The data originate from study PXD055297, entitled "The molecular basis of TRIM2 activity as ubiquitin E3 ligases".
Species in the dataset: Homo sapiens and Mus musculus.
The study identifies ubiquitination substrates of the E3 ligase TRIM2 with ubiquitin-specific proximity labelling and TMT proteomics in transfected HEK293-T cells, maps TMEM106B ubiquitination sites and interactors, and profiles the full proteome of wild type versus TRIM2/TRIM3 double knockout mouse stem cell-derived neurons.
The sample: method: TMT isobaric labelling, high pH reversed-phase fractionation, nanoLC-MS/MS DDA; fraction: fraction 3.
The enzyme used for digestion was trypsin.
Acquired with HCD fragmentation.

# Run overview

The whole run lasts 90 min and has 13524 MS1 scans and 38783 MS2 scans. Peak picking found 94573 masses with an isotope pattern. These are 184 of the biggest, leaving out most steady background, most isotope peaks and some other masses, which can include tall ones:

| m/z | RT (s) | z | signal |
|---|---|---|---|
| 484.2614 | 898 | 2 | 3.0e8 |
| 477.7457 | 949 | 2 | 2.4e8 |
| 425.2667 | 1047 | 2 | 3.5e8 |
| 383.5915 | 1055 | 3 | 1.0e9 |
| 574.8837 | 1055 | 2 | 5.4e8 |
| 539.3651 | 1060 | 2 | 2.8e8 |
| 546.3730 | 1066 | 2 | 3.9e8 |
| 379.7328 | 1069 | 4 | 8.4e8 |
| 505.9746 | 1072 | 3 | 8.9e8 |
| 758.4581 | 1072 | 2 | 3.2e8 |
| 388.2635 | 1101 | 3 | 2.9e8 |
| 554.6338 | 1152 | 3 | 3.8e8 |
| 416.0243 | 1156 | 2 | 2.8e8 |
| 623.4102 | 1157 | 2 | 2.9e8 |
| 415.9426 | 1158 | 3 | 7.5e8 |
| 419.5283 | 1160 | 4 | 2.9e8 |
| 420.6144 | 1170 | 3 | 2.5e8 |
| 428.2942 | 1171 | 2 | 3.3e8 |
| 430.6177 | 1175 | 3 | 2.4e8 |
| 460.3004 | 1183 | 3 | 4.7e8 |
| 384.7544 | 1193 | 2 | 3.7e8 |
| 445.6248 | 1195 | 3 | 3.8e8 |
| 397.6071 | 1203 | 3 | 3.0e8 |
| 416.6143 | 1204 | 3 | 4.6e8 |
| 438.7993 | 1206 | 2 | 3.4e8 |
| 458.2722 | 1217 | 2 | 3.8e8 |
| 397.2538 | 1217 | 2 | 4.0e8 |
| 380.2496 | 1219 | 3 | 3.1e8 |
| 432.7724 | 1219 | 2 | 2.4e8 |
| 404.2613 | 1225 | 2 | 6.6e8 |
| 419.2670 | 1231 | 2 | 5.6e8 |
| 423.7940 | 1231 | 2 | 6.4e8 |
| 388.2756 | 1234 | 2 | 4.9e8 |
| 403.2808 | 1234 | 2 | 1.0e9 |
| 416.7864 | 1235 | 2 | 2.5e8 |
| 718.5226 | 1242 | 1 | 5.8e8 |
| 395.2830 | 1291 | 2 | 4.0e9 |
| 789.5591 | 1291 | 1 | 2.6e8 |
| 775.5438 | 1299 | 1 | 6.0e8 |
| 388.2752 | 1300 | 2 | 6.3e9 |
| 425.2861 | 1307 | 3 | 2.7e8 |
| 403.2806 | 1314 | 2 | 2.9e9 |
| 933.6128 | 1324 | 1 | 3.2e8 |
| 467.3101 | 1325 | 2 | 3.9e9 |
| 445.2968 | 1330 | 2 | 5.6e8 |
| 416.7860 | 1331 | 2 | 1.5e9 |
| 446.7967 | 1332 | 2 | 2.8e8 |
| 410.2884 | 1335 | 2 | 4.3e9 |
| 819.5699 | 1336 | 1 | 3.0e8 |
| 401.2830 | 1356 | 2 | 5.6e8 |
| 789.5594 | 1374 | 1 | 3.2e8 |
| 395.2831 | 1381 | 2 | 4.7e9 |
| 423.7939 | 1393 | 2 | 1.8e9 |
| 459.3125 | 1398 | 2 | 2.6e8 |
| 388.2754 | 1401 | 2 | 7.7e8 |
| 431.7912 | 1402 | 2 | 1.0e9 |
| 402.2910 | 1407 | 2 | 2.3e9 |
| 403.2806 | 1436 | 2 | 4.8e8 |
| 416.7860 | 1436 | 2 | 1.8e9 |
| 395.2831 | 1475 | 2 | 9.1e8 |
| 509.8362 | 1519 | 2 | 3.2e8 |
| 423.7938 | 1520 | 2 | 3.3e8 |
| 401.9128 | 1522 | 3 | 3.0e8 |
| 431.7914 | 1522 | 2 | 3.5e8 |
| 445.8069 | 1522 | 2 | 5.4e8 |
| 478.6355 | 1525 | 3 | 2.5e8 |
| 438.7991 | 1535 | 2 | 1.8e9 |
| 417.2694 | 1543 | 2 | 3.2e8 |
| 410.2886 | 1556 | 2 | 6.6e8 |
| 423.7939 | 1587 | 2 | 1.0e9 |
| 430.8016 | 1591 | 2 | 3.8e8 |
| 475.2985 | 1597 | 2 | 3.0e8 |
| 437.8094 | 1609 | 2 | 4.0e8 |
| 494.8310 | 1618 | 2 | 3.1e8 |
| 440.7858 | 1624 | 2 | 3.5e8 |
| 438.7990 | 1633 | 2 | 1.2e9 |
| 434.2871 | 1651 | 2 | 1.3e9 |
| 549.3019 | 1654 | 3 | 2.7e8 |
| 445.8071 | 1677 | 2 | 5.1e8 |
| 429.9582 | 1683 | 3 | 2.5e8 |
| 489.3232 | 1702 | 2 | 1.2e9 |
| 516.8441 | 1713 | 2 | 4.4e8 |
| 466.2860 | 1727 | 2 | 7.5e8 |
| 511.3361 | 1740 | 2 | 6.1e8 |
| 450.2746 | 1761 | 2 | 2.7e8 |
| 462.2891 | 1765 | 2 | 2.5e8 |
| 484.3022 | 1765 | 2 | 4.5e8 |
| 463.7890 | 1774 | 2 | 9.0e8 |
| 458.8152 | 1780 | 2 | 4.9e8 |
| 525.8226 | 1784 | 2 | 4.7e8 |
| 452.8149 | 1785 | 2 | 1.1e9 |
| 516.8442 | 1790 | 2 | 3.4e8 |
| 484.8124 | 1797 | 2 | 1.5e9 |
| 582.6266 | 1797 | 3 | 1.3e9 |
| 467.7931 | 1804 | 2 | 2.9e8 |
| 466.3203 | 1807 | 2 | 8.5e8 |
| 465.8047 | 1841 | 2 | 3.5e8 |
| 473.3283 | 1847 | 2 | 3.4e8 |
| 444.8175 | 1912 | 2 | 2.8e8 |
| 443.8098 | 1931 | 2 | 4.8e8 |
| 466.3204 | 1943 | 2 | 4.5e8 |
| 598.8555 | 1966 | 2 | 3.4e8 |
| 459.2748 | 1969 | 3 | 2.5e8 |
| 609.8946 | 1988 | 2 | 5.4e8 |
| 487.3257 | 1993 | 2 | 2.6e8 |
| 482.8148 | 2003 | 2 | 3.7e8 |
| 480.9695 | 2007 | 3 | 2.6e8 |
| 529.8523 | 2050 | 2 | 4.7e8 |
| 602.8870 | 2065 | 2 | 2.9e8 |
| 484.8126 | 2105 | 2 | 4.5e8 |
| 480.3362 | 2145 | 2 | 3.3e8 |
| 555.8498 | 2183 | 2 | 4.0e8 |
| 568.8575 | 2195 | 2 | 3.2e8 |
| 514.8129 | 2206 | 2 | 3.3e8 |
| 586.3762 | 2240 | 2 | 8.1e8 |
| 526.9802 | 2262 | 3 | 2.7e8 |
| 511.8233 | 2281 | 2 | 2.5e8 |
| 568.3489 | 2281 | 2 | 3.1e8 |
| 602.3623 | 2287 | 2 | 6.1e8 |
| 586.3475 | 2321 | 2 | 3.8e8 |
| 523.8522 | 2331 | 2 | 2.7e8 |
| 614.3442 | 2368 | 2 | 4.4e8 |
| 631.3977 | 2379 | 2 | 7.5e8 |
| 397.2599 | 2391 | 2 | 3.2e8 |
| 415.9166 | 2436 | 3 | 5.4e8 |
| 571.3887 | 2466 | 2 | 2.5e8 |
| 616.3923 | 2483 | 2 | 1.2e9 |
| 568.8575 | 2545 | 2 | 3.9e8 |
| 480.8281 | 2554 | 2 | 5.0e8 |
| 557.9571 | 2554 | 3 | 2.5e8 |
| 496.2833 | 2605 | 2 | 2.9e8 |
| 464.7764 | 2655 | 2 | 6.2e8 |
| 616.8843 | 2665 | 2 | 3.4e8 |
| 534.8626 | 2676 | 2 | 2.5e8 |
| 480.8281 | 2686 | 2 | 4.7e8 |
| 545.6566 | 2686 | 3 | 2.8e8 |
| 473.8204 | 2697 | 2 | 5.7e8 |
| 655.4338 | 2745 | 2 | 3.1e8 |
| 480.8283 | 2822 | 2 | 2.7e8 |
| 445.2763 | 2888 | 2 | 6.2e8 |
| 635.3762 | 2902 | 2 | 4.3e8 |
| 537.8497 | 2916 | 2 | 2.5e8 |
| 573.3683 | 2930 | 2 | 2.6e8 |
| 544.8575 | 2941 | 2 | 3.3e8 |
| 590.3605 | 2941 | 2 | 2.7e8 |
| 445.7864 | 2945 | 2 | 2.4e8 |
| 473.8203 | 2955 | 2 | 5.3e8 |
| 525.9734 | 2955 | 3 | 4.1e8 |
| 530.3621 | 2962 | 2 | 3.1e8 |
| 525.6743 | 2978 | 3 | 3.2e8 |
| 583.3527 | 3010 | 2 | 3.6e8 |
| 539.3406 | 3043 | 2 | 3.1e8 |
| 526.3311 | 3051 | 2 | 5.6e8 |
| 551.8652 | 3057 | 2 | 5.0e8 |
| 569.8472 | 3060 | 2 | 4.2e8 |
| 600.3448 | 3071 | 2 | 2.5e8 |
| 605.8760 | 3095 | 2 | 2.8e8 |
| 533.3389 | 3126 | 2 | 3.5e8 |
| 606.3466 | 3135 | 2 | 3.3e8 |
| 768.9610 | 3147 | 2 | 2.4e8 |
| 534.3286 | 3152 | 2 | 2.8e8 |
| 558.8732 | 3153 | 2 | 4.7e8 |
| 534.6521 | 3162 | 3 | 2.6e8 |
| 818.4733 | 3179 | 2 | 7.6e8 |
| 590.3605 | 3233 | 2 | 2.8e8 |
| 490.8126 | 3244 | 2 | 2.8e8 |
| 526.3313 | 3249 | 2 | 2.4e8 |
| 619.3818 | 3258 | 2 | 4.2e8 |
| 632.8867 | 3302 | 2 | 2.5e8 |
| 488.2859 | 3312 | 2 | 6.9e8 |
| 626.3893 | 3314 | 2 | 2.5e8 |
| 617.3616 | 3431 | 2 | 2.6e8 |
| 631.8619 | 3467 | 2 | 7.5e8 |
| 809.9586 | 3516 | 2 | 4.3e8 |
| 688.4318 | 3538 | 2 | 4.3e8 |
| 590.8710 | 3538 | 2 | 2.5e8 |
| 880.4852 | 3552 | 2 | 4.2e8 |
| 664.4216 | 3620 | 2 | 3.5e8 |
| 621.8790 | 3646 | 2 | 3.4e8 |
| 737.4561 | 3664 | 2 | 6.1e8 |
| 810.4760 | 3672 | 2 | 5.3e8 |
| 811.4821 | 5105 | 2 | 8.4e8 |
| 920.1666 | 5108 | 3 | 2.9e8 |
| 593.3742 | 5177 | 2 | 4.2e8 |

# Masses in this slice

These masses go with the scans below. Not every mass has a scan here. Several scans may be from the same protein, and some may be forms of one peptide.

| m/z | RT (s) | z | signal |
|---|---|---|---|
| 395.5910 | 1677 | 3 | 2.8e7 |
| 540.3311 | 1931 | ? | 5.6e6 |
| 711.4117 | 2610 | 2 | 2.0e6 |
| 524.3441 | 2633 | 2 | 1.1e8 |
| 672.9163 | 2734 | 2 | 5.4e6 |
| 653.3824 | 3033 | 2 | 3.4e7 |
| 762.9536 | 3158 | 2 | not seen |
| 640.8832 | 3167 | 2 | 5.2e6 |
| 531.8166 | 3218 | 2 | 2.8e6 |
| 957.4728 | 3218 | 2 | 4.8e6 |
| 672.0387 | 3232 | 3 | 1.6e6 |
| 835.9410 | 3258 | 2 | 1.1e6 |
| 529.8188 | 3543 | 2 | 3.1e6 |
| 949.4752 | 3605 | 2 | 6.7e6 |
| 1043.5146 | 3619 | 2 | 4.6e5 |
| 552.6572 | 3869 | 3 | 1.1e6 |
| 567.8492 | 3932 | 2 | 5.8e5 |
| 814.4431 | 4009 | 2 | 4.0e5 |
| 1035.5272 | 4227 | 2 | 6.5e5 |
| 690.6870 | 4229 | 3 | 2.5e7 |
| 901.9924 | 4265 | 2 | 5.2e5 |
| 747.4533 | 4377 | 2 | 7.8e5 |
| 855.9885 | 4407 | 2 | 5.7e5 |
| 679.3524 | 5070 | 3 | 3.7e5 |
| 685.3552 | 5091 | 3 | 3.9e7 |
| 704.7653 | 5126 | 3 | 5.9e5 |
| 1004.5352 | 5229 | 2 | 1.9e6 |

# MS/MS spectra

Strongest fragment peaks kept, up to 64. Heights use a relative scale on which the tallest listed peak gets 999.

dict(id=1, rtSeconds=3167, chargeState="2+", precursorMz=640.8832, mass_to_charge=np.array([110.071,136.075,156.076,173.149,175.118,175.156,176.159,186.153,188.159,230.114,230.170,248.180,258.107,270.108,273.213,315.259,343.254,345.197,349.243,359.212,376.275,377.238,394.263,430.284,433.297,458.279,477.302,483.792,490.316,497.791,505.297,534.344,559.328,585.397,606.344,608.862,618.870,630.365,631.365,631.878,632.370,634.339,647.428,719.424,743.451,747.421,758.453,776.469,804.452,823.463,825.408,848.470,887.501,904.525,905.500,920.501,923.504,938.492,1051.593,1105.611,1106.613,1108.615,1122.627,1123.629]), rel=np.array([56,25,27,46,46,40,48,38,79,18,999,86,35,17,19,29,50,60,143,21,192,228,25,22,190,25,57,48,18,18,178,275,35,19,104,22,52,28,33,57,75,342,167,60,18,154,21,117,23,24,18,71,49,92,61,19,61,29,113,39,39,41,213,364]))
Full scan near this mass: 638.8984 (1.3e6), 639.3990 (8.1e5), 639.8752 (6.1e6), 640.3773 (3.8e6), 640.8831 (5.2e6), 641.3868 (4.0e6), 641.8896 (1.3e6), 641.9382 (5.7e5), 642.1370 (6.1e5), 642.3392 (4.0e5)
Plausible peptides:
1. (tmt)-FQEITGK(tmt) (very strong, 99%)
From: HBS1-like protein (Hbs1l, Q69ZS7)
Assignments: 376.28 y1, 433.30 y2, 534.34 y3, 647.43 y4, 776.47 y5, 904.53 y6, 377.24 b1, 505.30 b2, 634.34 b3, 747.42 b4, 848.47 b5, 758.45 y5-18, 887.50 y6-17, 349.24 a1, 477.30 a2, 606.34 a3, 719.42 a4, 631.88 p-18^2, 632.37 p-17^2, 230.11 int(QE-28), 258.11 int(QE), 230.17 tag ion

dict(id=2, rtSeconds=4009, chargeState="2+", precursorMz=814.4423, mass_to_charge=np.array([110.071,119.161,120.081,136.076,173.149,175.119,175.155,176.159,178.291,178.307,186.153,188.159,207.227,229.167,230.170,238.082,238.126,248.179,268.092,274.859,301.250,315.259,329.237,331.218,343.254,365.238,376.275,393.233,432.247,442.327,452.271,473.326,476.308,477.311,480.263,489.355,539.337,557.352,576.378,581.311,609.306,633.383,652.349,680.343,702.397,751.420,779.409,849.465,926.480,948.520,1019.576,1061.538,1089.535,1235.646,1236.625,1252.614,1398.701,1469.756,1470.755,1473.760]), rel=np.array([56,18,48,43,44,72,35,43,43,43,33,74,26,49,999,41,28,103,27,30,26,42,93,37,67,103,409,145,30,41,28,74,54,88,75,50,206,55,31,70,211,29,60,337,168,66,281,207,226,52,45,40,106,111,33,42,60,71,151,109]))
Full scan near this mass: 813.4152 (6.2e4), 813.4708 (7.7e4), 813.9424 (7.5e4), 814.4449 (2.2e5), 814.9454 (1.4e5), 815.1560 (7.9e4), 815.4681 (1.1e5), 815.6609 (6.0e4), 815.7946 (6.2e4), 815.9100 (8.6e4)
Plausible peptides:
1. (tmt)-YSEAVFYYK(tmt) (very strong, 99%)
From: Calpain-7 (Capn7, Q9R1S8)
Assignments: 376.28 y1, 539.34 y2, 702.40 y3, 849.47 y4, 948.52 y5, 1019.58 y6, 1235.65 y8, 393.23 b1, 480.26 b2, 609.31 b3, 680.34 b4, 779.41 b5, 926.48 b6, 1089.54 b7, 1252.61 b8, 365.24 a1, 452.27 a2, 581.31 a3, 652.35 a4, 751.42 a5, 120.08 Imm-F, 136.08 Imm-Y, 230.17 tag ion

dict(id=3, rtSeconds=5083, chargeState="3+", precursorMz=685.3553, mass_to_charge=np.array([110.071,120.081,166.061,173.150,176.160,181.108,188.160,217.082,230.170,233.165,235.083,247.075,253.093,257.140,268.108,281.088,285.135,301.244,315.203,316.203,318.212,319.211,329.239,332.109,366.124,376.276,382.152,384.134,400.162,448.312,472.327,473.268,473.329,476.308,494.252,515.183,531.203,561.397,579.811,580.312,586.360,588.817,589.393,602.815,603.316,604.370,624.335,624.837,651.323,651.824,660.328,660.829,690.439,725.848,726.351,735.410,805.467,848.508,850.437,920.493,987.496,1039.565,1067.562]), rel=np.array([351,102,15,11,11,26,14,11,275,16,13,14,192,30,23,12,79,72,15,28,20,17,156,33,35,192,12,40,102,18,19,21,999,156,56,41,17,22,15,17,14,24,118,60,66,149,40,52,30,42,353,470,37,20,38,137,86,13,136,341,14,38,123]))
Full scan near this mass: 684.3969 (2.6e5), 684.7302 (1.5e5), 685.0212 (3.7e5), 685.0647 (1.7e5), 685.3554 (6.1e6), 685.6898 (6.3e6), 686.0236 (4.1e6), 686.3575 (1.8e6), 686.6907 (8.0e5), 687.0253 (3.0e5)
Plausible peptides:
1. (tmt)-VFITDDFHDMMPK(tmt) (very strong, 99%)
From: Endoplasmin (Hsp90b1, P08113)
Assignments: 376.28 y1, 473.33 y2, 604.37 y3, 735.41 y4, 850.44 y5, 987.50 y6, 494.25 y6^2, 329.24 b1, 476.31 b2, 589.39 b3, 690.44 b4, 805.47 b5, 920.49 b6, 1067.56 b7, 602.82 b8^2, 660.33 b9^2, 725.85 b10^2, 586.36 y3-18, 651.32 b9-18^2, 301.24 a1, 448.31 a2, 561.40 a3, 1039.57 a7, 217.08 int(TD), 247.08 int(DM), 253.09 int(HD), 257.14 int(FH-28), 285.14 int(FH), 332.11 int(TDD), 384.13 int(HDM), 400.16 int(DFH), 531.20 int(FHDM), 110.07 Imm-H, 120.08 Imm-F, 230.17 tag ion, 603.32 b8^2 isotope, 651.82 b9-18^2 isotope, 660.83 b9^2 isotope

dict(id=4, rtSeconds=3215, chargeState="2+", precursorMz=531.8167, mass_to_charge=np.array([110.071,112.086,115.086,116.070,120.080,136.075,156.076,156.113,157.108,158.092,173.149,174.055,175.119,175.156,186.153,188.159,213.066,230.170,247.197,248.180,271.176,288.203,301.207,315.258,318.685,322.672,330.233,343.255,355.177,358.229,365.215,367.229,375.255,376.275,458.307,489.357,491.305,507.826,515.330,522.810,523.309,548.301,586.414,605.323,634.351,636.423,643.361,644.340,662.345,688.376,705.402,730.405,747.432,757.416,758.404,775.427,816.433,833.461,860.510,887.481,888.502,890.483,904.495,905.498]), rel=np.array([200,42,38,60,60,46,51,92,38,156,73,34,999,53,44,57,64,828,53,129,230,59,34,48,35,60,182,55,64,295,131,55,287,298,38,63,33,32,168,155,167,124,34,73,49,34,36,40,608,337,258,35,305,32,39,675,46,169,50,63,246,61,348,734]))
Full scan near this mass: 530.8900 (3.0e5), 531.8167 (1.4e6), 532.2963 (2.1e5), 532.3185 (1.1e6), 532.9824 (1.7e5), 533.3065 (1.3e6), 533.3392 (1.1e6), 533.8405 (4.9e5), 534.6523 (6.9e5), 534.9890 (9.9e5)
Plausible peptides:
1. (tmt)-QW(kyn)GGLLR (strong, 90%)
From: Phospholipid scramblase 3 (Plscr3, Q9JIZ9)
Assignments: 175.12 y1, 288.20 y2, 458.31 y4, 515.33 y5, 705.40 y6, 358.23 b1, 548.30 b2, 605.32 b3, 662.35 b4, 775.43 b5, 157.11 y1-18, 158.09 y1-17, 271.18 y2-17, 688.38 y6-17, 644.34 b4-18, 757.42 b5-18, 758.40 b5-17, 330.23 a1, 634.35 a4, 747.43 a5, 522.81 p-18^2, 112.09 Imm-R-17, 230.17 tag ion, 523.31 p-18^2 isotope

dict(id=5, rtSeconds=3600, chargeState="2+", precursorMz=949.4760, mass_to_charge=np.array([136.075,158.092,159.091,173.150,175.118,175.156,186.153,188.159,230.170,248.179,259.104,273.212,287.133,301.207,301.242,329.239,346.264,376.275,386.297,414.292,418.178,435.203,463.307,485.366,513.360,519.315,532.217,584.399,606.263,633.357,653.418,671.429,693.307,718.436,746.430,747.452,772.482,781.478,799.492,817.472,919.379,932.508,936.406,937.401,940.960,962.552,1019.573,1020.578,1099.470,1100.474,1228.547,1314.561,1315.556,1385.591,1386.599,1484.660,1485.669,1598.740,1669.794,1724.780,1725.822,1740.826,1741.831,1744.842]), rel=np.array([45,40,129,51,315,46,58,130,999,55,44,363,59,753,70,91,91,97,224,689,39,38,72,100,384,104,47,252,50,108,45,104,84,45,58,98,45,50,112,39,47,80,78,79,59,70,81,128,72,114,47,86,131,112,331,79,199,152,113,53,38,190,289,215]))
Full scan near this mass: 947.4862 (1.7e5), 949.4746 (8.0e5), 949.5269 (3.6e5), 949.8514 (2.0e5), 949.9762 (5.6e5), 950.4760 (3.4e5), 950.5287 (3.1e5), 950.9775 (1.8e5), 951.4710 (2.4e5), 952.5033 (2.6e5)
Plausible peptides:
1. (tmt)-ALVASQYGWSGNMER (very strong, 99%)
From: Endoplasmin (Hsp90b1, P08113) (or a close relative)
Assignments: 175.12 y1, 435.20 y3, 606.26 y5, 693.31 y6, 936.41 y8, 1099.47 y9, 1314.56 y11, 1385.59 y12, 1484.66 y13, 301.21 b1, 414.29 b2, 513.36 b3, 584.40 b4, 671.43 b5, 799.49 b6, 962.55 b7, 1019.57 b8, 158.09 y1-17, 287.13 y2-17, 418.18 y3-17, 532.22 y4-17, 919.38 y8-17, 653.42 b5-18, 781.48 b6-18, 273.21 a1, 386.30 a2, 485.37 a3, 940.96 p-17^2, 259.10 int(SGN), 136.08 Imm-Y, 159.09 Imm-W, 230.17 tag ion, 937.40 y8 isotope, 1315.56 y11 isotope

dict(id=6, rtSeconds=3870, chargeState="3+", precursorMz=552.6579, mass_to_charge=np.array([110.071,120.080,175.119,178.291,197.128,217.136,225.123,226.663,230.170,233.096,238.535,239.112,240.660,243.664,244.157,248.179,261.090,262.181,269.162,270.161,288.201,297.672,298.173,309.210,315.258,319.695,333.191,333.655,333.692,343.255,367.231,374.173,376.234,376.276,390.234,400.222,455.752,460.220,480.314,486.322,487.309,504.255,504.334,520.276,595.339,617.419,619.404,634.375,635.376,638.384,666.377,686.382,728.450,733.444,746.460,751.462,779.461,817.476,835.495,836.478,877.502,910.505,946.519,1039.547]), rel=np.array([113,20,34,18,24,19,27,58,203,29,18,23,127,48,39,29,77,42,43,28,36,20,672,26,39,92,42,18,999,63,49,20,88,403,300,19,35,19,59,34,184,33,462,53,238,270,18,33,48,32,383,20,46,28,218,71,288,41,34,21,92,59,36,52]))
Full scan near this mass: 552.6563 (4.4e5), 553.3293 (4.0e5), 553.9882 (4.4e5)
Plausible peptides:
1. (tmt)-LHDALMELQK(tmt) (very strong, 99%)
From: Utrophin (Utrn, E9Q6R7)
Assignments: 376.28 y1, 504.33 y2, 617.42 y3, 309.21 y3^2, 746.46 y4, 877.50 y5, 343.26 b1, 480.31 b2, 240.66 b2^2, 595.34 b3, 298.17 b3^2, 666.38 b4, 333.69 b4^2, 779.46 b5, 390.23 b5^2, 910.51 b6, 455.75 b6^2, 1039.55 b7, 520.28 b7^2, 486.32 y2-18, 487.31 y2-17, 244.16 y2-17^2, 728.45 y4-18, 315.26 a1, 638.38 a4, 751.46 a5, 233.10 int(ME-28), 261.09 int(ME), 374.17 int(LME), 110.07 Imm-H, 230.17 tag ion

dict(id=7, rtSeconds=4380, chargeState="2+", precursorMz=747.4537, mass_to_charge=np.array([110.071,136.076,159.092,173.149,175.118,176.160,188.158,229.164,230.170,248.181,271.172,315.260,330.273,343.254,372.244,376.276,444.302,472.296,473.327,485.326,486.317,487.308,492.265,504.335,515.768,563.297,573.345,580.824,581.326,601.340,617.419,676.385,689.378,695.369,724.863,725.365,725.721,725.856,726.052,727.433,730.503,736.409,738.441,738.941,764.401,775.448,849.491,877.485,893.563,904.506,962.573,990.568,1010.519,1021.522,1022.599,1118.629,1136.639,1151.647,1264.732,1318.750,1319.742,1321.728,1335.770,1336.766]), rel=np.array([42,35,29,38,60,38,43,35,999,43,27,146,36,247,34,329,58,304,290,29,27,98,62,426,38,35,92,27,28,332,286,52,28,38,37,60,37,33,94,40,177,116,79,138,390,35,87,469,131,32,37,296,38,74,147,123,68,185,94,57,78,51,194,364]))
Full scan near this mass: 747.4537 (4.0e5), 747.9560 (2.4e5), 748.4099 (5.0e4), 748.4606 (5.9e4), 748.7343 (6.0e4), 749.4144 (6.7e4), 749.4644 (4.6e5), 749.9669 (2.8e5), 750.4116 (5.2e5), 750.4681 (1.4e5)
Plausible peptides:
1. (tmt)-LEEYLIQK(tmt) (very strong, 99%)
From: Ankyrin repeat and LEM domain-containing protein 2 (Ankle2, Q6P1H6)
Assignments: 376.28 y1, 504.34 y2, 617.42 y3, 730.50 y4, 893.56 y5, 1022.60 y6, 1151.65 y7, 343.25 b1, 472.30 b2, 601.34 b3, 764.40 b4, 877.49 b5, 990.57 b6, 1118.63 b7, 487.31 y2-17, 315.26 a1, 444.30 a2, 573.35 a3, 736.41 a4, 849.49 a5, 962.57 a6, 738.44 p-18^2, 738.94 p-17^2, 136.08 Imm-Y, 230.17 tag ion

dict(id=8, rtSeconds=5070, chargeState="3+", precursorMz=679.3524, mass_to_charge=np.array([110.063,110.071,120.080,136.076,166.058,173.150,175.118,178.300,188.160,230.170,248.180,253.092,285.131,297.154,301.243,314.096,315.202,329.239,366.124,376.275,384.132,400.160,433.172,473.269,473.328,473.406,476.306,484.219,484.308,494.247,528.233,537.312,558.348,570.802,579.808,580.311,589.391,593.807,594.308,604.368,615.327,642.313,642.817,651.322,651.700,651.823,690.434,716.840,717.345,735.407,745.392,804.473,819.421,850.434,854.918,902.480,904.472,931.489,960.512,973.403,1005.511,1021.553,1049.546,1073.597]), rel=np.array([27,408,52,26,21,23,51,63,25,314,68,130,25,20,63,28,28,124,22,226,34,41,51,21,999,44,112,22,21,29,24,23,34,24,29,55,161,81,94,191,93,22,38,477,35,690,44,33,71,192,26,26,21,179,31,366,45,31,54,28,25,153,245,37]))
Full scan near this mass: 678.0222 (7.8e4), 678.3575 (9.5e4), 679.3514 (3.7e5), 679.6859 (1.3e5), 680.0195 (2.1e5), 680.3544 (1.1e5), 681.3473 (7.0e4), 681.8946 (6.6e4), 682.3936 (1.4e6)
Plausible peptides:
1. (tmt)-VFITD(-h2o)DFHDMMPK(tmt) (weak, 45%)
2. (tmt)-VFITDD(-h2o)FHDMMPK(tmt) (weak, 45%)
Too few site-determining ions to place the modification firmly.
From: Endoplasmin (Hsp90b1, P08113)
Assignments (best match): 376.28 y1, 473.33 y2, 604.37 y3, 735.41 y4, 850.43 y5, 494.25 y6^2, 329.24 b1, 476.31 b2, 589.39 b3, 690.43 b4, 902.48 b6, 1049.55 b7, 593.81 b8^2, 651.32 b9^2, 716.84 b10^2, 642.31 b9-18^2, 301.24 a1, 1021.55 a7, 253.09 int(HD), 314.10 int(TD(-h2o)D), 384.13 int(HDM), 400.16 int(DFH), 110.07 Imm-H, 120.08 Imm-F, 230.17 tag ion, 594.31 b8^2 isotope, 651.82 b9^2 isotope

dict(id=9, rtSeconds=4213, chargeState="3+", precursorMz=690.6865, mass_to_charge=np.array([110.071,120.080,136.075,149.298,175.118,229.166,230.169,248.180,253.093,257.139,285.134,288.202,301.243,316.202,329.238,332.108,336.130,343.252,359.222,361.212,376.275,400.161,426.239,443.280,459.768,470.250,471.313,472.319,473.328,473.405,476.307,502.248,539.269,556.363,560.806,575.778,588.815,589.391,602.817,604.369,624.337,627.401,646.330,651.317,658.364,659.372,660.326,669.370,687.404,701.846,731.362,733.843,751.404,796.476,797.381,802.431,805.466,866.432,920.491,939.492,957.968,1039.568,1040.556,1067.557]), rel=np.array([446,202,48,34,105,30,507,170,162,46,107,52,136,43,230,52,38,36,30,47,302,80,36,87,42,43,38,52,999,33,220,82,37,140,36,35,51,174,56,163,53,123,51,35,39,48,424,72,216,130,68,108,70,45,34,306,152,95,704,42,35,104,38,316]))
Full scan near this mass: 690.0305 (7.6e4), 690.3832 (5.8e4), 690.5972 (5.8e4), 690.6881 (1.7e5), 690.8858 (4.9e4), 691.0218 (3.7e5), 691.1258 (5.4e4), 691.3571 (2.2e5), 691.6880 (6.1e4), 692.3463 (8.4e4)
Compared with scan 3, the neutral mass is about 15.99 Da heavier. Recurring here: that scan's b5, b6, b7, b8^2, b9^2, y1, y2 and y3. Shifted by that mass, divided by the ion's charge: scan 3's b10^2 to 733.84, y4 to 751.40, y5 to 866.43, y6^2 to 502.25.
Plausible peptides:
1. (tmt)-VFITDDFHDM(ox)MPK(tmt) (very strong, 99%)
From: Endoplasmin (Hsp90b1, P08113)
Assignments: 376.28 y1, 473.33 y2, 604.37 y3, 751.40 y4, 866.43 y5, 502.25 y6^2, 575.78 y7^2, 329.24 b1, 476.31 b2, 589.39 b3, 805.47 b5, 920.49 b6, 1067.56 b7, 602.82 b8^2, 660.33 b9^2, 733.84 b10^2, 687.40 y4-64, 802.43 y5-64, 939.49 y6-64, 470.25 y6-64^2, 651.32 b9-18^2, 301.24 a1, 1039.57 a7, 253.09 int(HD), 257.14 int(FH-28), 285.13 int(FH), 332.11 int(TDD), 400.16 int(DFH), 110.07 Imm-H, 120.08 Imm-F, 230.17 tag ion

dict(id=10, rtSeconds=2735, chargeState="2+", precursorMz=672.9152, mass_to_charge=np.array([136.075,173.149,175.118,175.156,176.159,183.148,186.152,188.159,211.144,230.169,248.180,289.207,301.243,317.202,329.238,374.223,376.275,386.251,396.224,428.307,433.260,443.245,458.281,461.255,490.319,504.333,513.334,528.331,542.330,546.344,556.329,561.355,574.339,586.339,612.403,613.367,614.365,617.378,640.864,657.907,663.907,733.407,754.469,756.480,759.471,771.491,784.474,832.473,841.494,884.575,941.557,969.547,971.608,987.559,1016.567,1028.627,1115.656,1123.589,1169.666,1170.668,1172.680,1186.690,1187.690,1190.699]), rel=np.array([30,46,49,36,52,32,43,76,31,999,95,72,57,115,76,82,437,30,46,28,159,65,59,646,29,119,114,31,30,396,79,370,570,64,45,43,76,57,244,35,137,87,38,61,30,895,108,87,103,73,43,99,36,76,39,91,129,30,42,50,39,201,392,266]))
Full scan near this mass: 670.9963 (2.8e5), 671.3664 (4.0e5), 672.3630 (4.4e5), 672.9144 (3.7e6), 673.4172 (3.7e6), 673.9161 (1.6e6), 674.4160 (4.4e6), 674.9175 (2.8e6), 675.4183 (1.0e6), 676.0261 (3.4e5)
Plausible peptides:
1. (tmt)-SGSLPLGQK(tmt) (very strong, 99%)
From: Ankyrin repeat and LEM domain-containing protein 2 (Ankle2, Q6P1H6)
Assignments: 376.28 y1, 504.33 y2, 561.36 y3, 771.49 y5, 386.25 y5^2, 884.58 y6, 971.61 y7, 1028.63 y8, 317.20 b1, 374.22 b2, 461.26 b3, 574.34 b4, 784.47 b6, 841.49 b7, 969.55 b8, 754.47 y5-17, 443.25 b3-18, 556.33 b4-18, 289.21 a1, 433.26 a3, 546.34 a4, 756.48 a6, 941.56 a8, 663.91 p-18^2, 183.15 int(LP-28), 211.14 int(LP), 396.22 int(PLGQ), 230.17 tag ion

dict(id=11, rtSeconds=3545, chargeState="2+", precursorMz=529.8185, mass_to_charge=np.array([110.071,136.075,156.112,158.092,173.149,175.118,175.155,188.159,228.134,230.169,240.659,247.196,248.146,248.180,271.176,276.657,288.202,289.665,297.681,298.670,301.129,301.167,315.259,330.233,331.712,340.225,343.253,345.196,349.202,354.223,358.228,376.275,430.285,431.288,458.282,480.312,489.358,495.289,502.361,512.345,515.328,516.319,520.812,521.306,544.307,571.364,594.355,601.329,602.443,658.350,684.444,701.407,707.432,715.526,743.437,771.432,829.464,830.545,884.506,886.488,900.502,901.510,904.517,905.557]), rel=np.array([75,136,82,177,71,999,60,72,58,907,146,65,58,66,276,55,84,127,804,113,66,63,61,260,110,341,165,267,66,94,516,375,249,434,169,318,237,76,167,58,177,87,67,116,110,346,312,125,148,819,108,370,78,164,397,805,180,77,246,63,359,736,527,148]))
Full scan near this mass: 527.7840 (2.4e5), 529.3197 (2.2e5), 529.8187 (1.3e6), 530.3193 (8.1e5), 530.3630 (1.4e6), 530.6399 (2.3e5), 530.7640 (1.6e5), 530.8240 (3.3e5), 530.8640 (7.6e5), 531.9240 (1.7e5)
Relative to scan 4, this peptide measures about 4.00 Da lighter. The peaks in common include that scan's b1, y1, y2 and y5. Shifted by that mass: that scan's b2 to 544.31, b3 to 601.33, b4 to 658.35, b5 to 771.43, y6 to 701.41.
Plausible peptides:
1. (tmt)-QWGGLLR (very strong, 99%)
From: Phospholipid scramblase 3 (Plscr3, Q9JIZ9)
Assignments: 175.12 y1, 288.20 y2, 515.33 y5, 701.41 y6, 358.23 b1, 544.31 b2, 601.33 b3, 658.35 b4, 771.43 b5, 158.09 y1-17, 271.18 y2-17, 330.23 a1, 743.44 a5, 520.81 p-18^2, 521.31 p-17^2, 228.13 int(GGL), 301.13 int(WGG), 230.17 tag ion

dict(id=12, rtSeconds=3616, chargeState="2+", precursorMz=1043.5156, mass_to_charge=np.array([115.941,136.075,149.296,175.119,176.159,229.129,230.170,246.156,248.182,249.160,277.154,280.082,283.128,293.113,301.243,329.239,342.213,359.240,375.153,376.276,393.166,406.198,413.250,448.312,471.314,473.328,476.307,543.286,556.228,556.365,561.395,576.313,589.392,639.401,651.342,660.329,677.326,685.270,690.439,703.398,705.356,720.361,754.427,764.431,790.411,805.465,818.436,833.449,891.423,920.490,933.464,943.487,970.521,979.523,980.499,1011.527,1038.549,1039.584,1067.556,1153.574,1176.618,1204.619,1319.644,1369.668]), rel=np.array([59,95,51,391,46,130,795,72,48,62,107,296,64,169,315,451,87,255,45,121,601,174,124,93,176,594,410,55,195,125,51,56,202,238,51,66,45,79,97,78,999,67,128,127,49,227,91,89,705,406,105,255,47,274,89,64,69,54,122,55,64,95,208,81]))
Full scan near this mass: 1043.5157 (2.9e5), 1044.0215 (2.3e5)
Relative to scan 9, this peptide measures about 15.98 Da heavier. Recurring here: scan 9's b2, b3, b5, b6, b7, b9^2, y1 and y2.
Plausible peptides:
1. (tmt)-VFITDDFHDM(ox)M(ox)PK(tmt) (strong, 90%)
From: Endoplasmin (Hsp90b1, P08113)
Assignments: 376.28 y1, 473.33 y2, 329.24 b1, 476.31 b2, 589.39 b3, 690.44 b4, 805.47 b5, 920.49 b6, 1067.56 b7, 1204.62 b8, 1319.64 b9, 660.33 b9^2, 556.37 y3-64, 703.40 y4-64, 301.24 a1, 448.31 a2, 561.40 a3, 1176.62 a8, 1011.53 p-64^2, 230.17 tag ion

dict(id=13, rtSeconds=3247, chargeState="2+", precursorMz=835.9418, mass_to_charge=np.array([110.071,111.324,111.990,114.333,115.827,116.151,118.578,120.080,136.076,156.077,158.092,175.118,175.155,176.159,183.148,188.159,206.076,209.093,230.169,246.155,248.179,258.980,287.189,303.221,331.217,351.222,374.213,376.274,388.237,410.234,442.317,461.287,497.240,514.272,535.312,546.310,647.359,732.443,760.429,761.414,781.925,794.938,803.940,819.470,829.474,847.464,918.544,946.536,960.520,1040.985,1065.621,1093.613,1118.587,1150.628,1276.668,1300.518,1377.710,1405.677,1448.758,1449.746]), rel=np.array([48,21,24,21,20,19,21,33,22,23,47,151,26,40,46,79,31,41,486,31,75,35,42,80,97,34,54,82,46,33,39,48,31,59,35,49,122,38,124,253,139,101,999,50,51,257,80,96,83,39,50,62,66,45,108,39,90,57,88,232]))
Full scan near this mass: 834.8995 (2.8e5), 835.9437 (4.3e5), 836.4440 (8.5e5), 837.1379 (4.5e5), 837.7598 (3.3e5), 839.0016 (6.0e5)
Plausible peptides:
1. (tmt)-TGTGTLSVFGM(ox)QAR (very strong, 99%)
From: Thymidylate synthase (Tyms, P07607)
Assignments: 175.12 y1, 246.16 y2, 374.21 y3, 331.22 b1, 388.24 b2, 546.31 b4, 647.36 b5, 760.43 b6, 847.46 b7, 946.54 b8, 1093.61 b9, 1150.63 b10, 158.09 y1-17, 514.27 y5-64, 960.52 y9-64, 1118.59 y11-64, 303.22 a1, 461.29 a3, 732.44 a6, 819.47 a7, 918.54 a8, 803.94 p-64^2, 120.08 Imm-F, 230.17 tag ion

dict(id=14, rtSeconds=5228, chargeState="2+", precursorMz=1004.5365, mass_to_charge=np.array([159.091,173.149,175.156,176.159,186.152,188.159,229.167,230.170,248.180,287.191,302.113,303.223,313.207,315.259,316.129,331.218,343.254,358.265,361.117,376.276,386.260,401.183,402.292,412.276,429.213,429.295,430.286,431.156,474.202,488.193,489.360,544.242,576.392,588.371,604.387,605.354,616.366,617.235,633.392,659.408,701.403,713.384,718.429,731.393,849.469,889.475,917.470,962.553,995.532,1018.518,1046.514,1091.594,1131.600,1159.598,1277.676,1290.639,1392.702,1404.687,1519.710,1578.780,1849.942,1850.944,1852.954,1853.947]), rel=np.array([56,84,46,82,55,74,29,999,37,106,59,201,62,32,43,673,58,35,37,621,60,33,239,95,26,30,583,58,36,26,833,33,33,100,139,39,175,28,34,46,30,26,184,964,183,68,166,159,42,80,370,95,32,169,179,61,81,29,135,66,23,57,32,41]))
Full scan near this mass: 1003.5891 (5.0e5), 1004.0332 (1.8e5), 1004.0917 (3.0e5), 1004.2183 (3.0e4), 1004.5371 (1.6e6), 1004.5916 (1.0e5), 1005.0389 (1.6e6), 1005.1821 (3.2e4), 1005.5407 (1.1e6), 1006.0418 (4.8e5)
Plausible peptides:
1. (tmt)-TVWDWELMNDIK(tmt) (very strong, 99%)
From: Endoplasmin (Hsp90b1, P08113)
Assignments: 376.28 y1, 489.36 y2, 604.39 y3, 718.43 y4, 849.47 y5, 962.55 y6, 1091.59 y7, 1277.68 y8, 1392.70 y9, 1578.78 y10, 331.22 b1, 430.29 b2, 616.37 b3, 731.39 b4, 917.47 b5, 1046.51 b6, 1159.60 b7, 1290.64 b8, 1404.69 b9, 1519.71 b10, 358.27 y1-18, 701.40 y4-17, 412.28 b2-18, 713.38 b4-18, 303.22 a1, 402.29 a2, 588.37 a3, 889.48 a5, 1018.52 a6, 1131.60 a7, 995.53 p-18^2, 302.11 int(WD), 316.13 int(WE), 361.12 int(MND), 401.18 int(VWD), 429.21 int(WEL), 431.16 int(DWE), 474.20 int(LMND), 488.19 int(WDW), 544.24 int(DWEL), 617.24 int(WDWE), 159.09 Imm-W, 230.17 tag ion

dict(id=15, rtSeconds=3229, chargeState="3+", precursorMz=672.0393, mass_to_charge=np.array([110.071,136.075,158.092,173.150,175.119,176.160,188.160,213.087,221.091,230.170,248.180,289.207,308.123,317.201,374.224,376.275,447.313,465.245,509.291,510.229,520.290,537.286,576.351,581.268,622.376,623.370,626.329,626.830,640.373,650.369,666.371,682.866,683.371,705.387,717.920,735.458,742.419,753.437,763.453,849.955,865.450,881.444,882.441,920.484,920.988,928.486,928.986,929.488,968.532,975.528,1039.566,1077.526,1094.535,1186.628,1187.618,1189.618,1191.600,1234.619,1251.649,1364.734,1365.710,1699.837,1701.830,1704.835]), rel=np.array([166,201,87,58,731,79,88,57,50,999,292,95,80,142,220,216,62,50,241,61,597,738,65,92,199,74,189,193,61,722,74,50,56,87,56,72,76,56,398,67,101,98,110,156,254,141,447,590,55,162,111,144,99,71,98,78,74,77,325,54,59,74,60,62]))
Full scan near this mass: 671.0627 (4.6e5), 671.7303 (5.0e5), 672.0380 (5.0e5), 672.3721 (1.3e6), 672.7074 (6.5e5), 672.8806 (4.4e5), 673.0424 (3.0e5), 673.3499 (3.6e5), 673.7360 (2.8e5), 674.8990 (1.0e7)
Plausible peptides:
1. (tmt)-SGYLLPDTK(tmt)AYGDR (very strong, 99%)
From: Endoplasmin (Hsp90b1, P08113)
Assignments: 175.12 y1, 510.23 y4, 581.27 y5, 1039.57 y7, 520.29 y7^2, 1251.65 y9, 626.33 y9^2, 1364.73 y10, 682.87 y10^2, 317.20 b1, 374.22 b2, 537.29 b3, 650.37 b4, 763.45 b5, 975.53 b7, 158.09 y1-17, 1234.62 y9-17, 289.21 a1, 509.29 a3, 622.38 a4, 735.46 a5, 213.09 int(PD), 221.09 int(GY), 136.08 Imm-Y, 230.17 tag ion, 626.83 y9^2 isotope, 683.37 y10^2 isotope

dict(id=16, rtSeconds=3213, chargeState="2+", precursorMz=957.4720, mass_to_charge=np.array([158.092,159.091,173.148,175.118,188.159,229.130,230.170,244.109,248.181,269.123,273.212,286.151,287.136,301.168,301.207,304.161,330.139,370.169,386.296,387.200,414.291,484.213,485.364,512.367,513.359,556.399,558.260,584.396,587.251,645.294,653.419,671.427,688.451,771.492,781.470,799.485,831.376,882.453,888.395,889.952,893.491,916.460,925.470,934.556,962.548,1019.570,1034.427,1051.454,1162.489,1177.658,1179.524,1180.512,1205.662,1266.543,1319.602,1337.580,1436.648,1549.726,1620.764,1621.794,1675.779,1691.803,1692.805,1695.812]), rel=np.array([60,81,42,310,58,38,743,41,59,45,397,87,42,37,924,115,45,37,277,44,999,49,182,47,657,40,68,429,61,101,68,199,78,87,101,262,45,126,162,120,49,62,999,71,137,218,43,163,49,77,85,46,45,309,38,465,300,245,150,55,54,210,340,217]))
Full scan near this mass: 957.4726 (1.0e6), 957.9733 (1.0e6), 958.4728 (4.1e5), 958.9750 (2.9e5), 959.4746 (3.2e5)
Compared with scan 5, this peptide measures about 15.99 Da heavier. Recurring here: scan 5's b2, b3, b4, b5, b6, b7, b8 and y1.
Plausible peptides:
1. (tmt)-ALVASQYGWSGNM(ox)ER (strong, 95%)
From: Endoplasmin (Hsp90b1, P08113) (or a close relative)
Assignments: 175.12 y1, 304.16 y2, 301.21 b1, 414.29 b2, 513.36 b3, 584.40 b4, 671.43 b5, 799.49 b6, 962.55 b7, 1019.57 b8, 158.09 y1-17, 286.15 y2-18, 287.14 y2-17, 387.20 y3-64, 558.26 y5-64, 645.29 y6-64, 831.38 y7-64, 888.40 y8-64, 1051.45 y9-64, 1266.54 y11-64, 1337.58 y12-64, 1436.65 y13-64, 1549.73 y14-64, 653.42 b5-18, 781.47 b6-18, 273.21 a1, 386.30 a2, 485.36 a3, 556.40 a4, 771.49 a6, 934.56 a7, 925.47 p-64^2, 244.11 int(GW), 159.09 Imm-W, 230.17 tag ion

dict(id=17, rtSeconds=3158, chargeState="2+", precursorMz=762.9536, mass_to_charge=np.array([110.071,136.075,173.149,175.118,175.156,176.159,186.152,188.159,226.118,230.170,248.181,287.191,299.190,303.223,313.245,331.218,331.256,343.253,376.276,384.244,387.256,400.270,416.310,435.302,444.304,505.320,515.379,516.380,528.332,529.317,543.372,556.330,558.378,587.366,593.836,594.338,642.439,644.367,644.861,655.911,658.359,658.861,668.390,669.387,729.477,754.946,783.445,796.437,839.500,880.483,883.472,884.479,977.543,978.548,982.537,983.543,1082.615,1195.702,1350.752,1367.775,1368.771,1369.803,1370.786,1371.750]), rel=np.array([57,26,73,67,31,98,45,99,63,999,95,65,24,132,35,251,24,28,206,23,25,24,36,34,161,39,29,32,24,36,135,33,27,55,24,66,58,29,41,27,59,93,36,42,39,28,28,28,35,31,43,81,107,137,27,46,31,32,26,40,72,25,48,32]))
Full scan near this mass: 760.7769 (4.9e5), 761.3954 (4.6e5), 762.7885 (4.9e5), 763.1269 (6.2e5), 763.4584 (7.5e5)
Plausible peptides:
1. (tmt)-TLVVSQYEK(tmt) (very strong, 99%)
From: Calpain-7 (Capn7, Q9R1S8)
Assignments: 376.28 y1, 505.32 y2, 668.39 y3, 796.44 y4, 883.47 y5, 982.54 y6, 331.22 b1, 444.30 b2, 543.37 b3, 642.44 b4, 729.48 b5, 303.22 a1, 416.31 a2, 515.38 a3, 136.08 Imm-Y, 230.17 tag ion

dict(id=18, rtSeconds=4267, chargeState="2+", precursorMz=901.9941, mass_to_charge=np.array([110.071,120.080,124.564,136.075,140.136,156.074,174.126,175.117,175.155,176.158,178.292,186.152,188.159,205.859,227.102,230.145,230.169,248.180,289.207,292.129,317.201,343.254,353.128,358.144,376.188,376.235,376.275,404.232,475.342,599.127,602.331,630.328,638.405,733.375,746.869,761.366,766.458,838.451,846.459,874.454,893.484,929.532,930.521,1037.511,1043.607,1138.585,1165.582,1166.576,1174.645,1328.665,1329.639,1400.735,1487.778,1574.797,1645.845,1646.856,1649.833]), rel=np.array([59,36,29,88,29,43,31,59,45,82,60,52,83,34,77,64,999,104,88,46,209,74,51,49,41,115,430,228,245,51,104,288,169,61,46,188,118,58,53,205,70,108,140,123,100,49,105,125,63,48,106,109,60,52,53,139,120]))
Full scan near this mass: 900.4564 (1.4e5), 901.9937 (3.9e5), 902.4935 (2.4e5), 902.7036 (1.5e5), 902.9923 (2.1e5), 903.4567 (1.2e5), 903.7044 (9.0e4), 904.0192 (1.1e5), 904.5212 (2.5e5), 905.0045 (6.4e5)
Plausible peptides:
1. (tmt)-SSPEMLYQYVK(tmt) (very strong, 99%)
From: RNA polymerase II-associated protein 3 (Rpap3, Q9D706)
Assignments: 376.28 y1, 475.34 y2, 638.41 y3, 766.46 y4, 929.53 y5, 317.20 b1, 404.23 b2, 630.33 b4, 761.37 b5, 874.45 b6, 1037.51 b7, 1165.58 b8, 289.21 a1, 376.24 a2, 602.33 a4, 733.38 a5, 846.46 a6, 893.48 p-17^2, 227.10 int(PE), 292.13 int(YQ), 358.14 int(PEM), 136.08 Imm-Y, 230.17 tag ion, 1166.58 b8 isotope

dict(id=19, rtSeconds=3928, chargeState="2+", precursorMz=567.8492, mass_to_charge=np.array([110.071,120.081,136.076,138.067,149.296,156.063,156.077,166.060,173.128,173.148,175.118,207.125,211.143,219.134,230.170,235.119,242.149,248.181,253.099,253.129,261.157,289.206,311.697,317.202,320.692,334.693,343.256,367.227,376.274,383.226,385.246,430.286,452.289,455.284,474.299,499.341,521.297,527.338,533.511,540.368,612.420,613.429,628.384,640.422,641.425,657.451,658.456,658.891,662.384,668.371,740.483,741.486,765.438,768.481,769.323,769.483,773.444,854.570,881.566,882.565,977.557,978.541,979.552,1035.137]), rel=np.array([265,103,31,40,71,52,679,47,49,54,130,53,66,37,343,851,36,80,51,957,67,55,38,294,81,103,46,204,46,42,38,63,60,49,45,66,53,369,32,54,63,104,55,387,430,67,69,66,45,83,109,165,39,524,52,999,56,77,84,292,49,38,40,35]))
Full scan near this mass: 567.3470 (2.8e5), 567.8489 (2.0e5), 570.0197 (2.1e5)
Plausible peptides: no peptide assigned

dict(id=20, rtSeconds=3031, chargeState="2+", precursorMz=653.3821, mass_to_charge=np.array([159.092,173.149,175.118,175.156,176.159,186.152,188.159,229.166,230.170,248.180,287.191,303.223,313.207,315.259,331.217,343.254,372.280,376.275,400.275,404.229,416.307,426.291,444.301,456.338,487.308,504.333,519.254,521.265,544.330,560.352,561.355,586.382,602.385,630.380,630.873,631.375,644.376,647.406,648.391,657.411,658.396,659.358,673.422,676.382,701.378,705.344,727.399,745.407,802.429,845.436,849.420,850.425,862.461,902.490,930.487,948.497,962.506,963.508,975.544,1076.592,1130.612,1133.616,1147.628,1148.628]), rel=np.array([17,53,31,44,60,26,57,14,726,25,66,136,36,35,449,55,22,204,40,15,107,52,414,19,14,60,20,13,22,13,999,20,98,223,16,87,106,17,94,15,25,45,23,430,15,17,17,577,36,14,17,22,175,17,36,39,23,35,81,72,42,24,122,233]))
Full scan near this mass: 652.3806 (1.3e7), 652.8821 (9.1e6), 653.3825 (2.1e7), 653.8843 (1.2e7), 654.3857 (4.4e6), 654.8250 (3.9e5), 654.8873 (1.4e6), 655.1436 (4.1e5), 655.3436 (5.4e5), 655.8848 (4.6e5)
Plausible peptides:
1. (tmt)-LLC(cam)EGQK(tmt) (moderate, 80%)
2. (tmt)-ITGWDQK(tmt) (very weak, 10%)
Different peptides fit this precursor.
From: Threonine aspartase 1 (Tasp1, Q8R1G1), if the peptide is right
Assignments (best match): 376.28 y1, 504.33 y2, 561.36 y3, 850.43 y5, 963.51 y6, 343.25 b1, 456.34 b2, 745.41 b4, 802.43 b5, 930.49 b6, 487.31 y2-17, 544.33 y3-17, 727.40 b4-18, 315.26 a1, 902.49 a6, 644.38 p-18^2, 230.17 tag ion

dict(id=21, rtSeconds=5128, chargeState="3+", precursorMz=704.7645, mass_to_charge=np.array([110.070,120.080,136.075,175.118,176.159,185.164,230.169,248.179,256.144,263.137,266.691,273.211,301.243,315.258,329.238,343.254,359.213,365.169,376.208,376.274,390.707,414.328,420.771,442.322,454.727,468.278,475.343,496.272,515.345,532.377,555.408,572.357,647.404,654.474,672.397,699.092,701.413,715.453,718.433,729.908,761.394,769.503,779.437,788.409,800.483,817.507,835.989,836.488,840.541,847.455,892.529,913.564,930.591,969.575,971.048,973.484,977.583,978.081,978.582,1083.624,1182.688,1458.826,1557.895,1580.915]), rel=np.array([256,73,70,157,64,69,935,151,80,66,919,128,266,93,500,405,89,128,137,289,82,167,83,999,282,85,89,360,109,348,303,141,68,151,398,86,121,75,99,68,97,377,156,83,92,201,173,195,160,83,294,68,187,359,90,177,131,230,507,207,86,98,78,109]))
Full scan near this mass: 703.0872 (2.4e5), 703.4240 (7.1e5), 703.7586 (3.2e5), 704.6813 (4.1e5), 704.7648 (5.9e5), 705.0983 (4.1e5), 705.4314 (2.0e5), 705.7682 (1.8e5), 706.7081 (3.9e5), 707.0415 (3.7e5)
Plausible peptides:
1. (tmt)-VIIVDAENVLVADK(tmt)R (very strong, 99%)
From: Divergent protein kinase domain 2A (Dipk2a, Q3USZ8)
Assignments: 175.12 y1, 532.38 y2, 266.69 y2^2, 647.40 y3, 718.43 y4, 817.51 y5, 930.59 y6, 572.36 y8^2, 672.40 y10^2, 1458.83 y11, 729.91 y11^2, 1557.90 y12, 779.44 y12^2, 835.99 y13^2, 892.53 y14^2, 329.24 b1, 442.32 b2, 555.41 b3, 654.47 b4, 769.50 b5, 840.54 b6, 969.58 b7, 1083.62 b8, 1182.69 b9, 1580.92 b13, 701.41 y4-17, 800.48 y5-17, 913.56 y6-17, 301.24 a1, 414.33 a2, 699.09 p-17^3, 230.17 tag ion, 836.49 y13^2 isotope

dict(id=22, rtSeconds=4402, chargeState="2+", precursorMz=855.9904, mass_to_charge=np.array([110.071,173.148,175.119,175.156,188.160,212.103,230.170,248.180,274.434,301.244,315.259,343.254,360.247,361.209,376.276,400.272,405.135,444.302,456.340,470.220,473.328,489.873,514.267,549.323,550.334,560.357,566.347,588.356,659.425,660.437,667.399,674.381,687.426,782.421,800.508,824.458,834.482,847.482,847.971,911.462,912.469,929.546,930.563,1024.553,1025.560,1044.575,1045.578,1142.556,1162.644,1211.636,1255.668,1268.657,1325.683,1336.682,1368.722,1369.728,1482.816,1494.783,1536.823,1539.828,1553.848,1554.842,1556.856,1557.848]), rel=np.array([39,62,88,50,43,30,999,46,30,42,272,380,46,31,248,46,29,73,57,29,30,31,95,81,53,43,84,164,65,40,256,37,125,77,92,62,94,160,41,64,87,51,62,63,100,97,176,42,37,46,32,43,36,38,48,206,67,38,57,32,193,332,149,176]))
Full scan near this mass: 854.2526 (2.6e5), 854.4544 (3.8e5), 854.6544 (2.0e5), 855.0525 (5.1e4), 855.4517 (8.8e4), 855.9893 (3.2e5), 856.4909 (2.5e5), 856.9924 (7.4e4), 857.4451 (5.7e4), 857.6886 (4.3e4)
Plausible peptides:
1. (tmt)-LTGSVLEDTW(kyn)K(tmt) (strong, 90%)
From: Polyadenylate-binding protein-interacting protein 1 (Paip1, Q8VE62)
Assignments: 376.28 y1, 566.35 y2, 667.40 y3, 782.42 y4, 911.46 y5, 1024.55 y6, 1368.72 y10, 343.25 b1, 444.30 b2, 588.36 b4, 687.43 b5, 800.51 b6, 929.55 b7, 1044.58 b8, 549.32 y2-17, 315.26 a1, 473.33 a3, 560.36 a4, 659.43 a5, 847.48 p-17^2, 230.17 tag ion

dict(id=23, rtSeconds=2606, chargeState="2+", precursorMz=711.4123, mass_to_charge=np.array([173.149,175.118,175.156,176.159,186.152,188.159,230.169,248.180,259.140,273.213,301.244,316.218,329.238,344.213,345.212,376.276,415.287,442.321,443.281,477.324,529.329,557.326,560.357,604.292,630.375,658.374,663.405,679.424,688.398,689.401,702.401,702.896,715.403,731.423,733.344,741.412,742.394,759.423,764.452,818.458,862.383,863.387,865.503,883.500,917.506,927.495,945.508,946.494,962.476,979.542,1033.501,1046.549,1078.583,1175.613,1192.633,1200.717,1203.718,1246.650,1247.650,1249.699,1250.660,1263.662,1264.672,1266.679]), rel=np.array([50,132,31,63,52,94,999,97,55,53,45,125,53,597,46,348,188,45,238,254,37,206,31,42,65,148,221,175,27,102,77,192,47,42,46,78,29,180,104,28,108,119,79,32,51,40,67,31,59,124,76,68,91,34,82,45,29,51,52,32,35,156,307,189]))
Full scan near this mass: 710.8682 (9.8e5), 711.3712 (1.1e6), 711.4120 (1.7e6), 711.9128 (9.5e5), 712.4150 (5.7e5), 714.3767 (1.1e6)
Plausible peptides:
1. (tmt)-NVNTTWTK(tmt) (very strong, 99%)
From: Utrophin (Utrn, E9Q6R7)
Assignments: 376.28 y1, 477.32 y2, 663.41 y3, 764.45 y4, 865.50 y5, 979.54 y6, 344.21 b1, 443.28 b2, 557.33 b3, 658.37 b4, 759.42 b5, 945.51 b6, 1046.55 b7, 741.41 b5-18, 742.39 b5-17, 927.50 b6-18, 316.22 a1, 415.29 a2, 529.33 a3, 630.38 a4, 731.42 a5, 917.51 a6, 702.40 p-18^2, 702.90 p-17^2, 230.17 tag ion

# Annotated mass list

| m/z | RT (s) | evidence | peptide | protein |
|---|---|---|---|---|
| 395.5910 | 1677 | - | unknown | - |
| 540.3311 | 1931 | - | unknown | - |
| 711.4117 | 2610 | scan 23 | (tmt)-NVNTTWTK(tmt) | Utrn |
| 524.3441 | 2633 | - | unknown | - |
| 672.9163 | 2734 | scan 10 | (tmt)-SGSLPLGQK(tmt) | Ankle2 |
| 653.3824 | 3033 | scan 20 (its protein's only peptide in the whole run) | (tmt)-LLC(cam)EGQK(tmt) (uncertain) | Tasp1, if the peptide is right (rests on one peptide) |
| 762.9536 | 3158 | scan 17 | (tmt)-TLVVSQYEK(tmt) | Capn7 |
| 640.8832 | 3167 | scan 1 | (tmt)-FQEITGK(tmt) | Hbs1l |
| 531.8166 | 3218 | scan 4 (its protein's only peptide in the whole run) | (tmt)-QW(kyn)GGLLR | Plscr3 (rests on one peptide) |
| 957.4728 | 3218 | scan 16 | (tmt)-ALVASQYGWSGNM(ox)ER | Hsp90b1 (or a close relative) |
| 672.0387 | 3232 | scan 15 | (tmt)-SGYLLPDTK(tmt)AYGDR | Hsp90b1 |
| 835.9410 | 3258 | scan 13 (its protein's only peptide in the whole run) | (tmt)-TGTGTLSVFGM(ox)QAR | Tyms (rests on one peptide) |
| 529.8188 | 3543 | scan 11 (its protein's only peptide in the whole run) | (tmt)-QWGGLLR | Plscr3 (rests on one peptide) |
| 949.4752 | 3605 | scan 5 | (tmt)-ALVASQYGWSGNMER | Hsp90b1 (or a close relative) |
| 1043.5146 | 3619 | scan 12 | (tmt)-VFITDDFHDM(ox)M(ox)PK(tmt) | Hsp90b1 |
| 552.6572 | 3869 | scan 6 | (tmt)-LHDALMELQK(tmt) | Utrn |
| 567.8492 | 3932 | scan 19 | unknown | - |
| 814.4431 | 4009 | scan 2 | (tmt)-YSEAVFYYK(tmt) | Capn7 |
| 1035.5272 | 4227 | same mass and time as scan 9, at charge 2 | (tmt)-VFITDDFHDM(ox)MPK(tmt) | Hsp90b1 |
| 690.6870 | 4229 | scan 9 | (tmt)-VFITDDFHDM(ox)MPK(tmt) | Hsp90b1 |
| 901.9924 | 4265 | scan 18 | (tmt)-SSPEMLYQYVK(tmt) | Rpap3 |
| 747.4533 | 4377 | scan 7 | (tmt)-LEEYLIQK(tmt) | Ankle2 |
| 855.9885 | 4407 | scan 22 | (tmt)-LTGSVLEDTW(kyn)K(tmt) | Paip1 |
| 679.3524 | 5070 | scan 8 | (tmt)-VFITD(-h2o)DFHDMMPK(tmt) (site uncertain) | Hsp90b1 |
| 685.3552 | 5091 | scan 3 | (tmt)-VFITDDFHDMMPK(tmt) | Hsp90b1 |
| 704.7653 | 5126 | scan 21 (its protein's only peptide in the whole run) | (tmt)-VIIVDAENVLVADK(tmt)R | Dipk2a (rests on one peptide) |
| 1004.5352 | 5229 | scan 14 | (tmt)-TVWDWELMNDIK(tmt) | Hsp90b1 |

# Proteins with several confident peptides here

- Scans 2 and 17: 2 peptides of Calpain-7 (Capn7, Q9R1S8). These scans cover residues 26-34 and 653-661 of its 813 residues.
- Scans 3, 5, 8, 9, 12, 14, 15 and 16: 4 peptides of Endoplasmin (Hsp90b1, P08113). These scans cover residues 329-340, 416-428, 646-660 and 725-738 of its 802 residues. 1 of the peptides could also come from a close relative.
- Scans 6 and 23: 2 peptides of Utrophin (Utrn, E9Q6R7). These scans cover residues 415-424 and 2166-2173 of its 3430 residues.
- Scans 7 and 10: 2 peptides of Ankyrin repeat and LEM domain-containing protein 2 (Ankle2, Q6P1H6). These scans cover residues 606-613 and 687-695 of its 964 residues.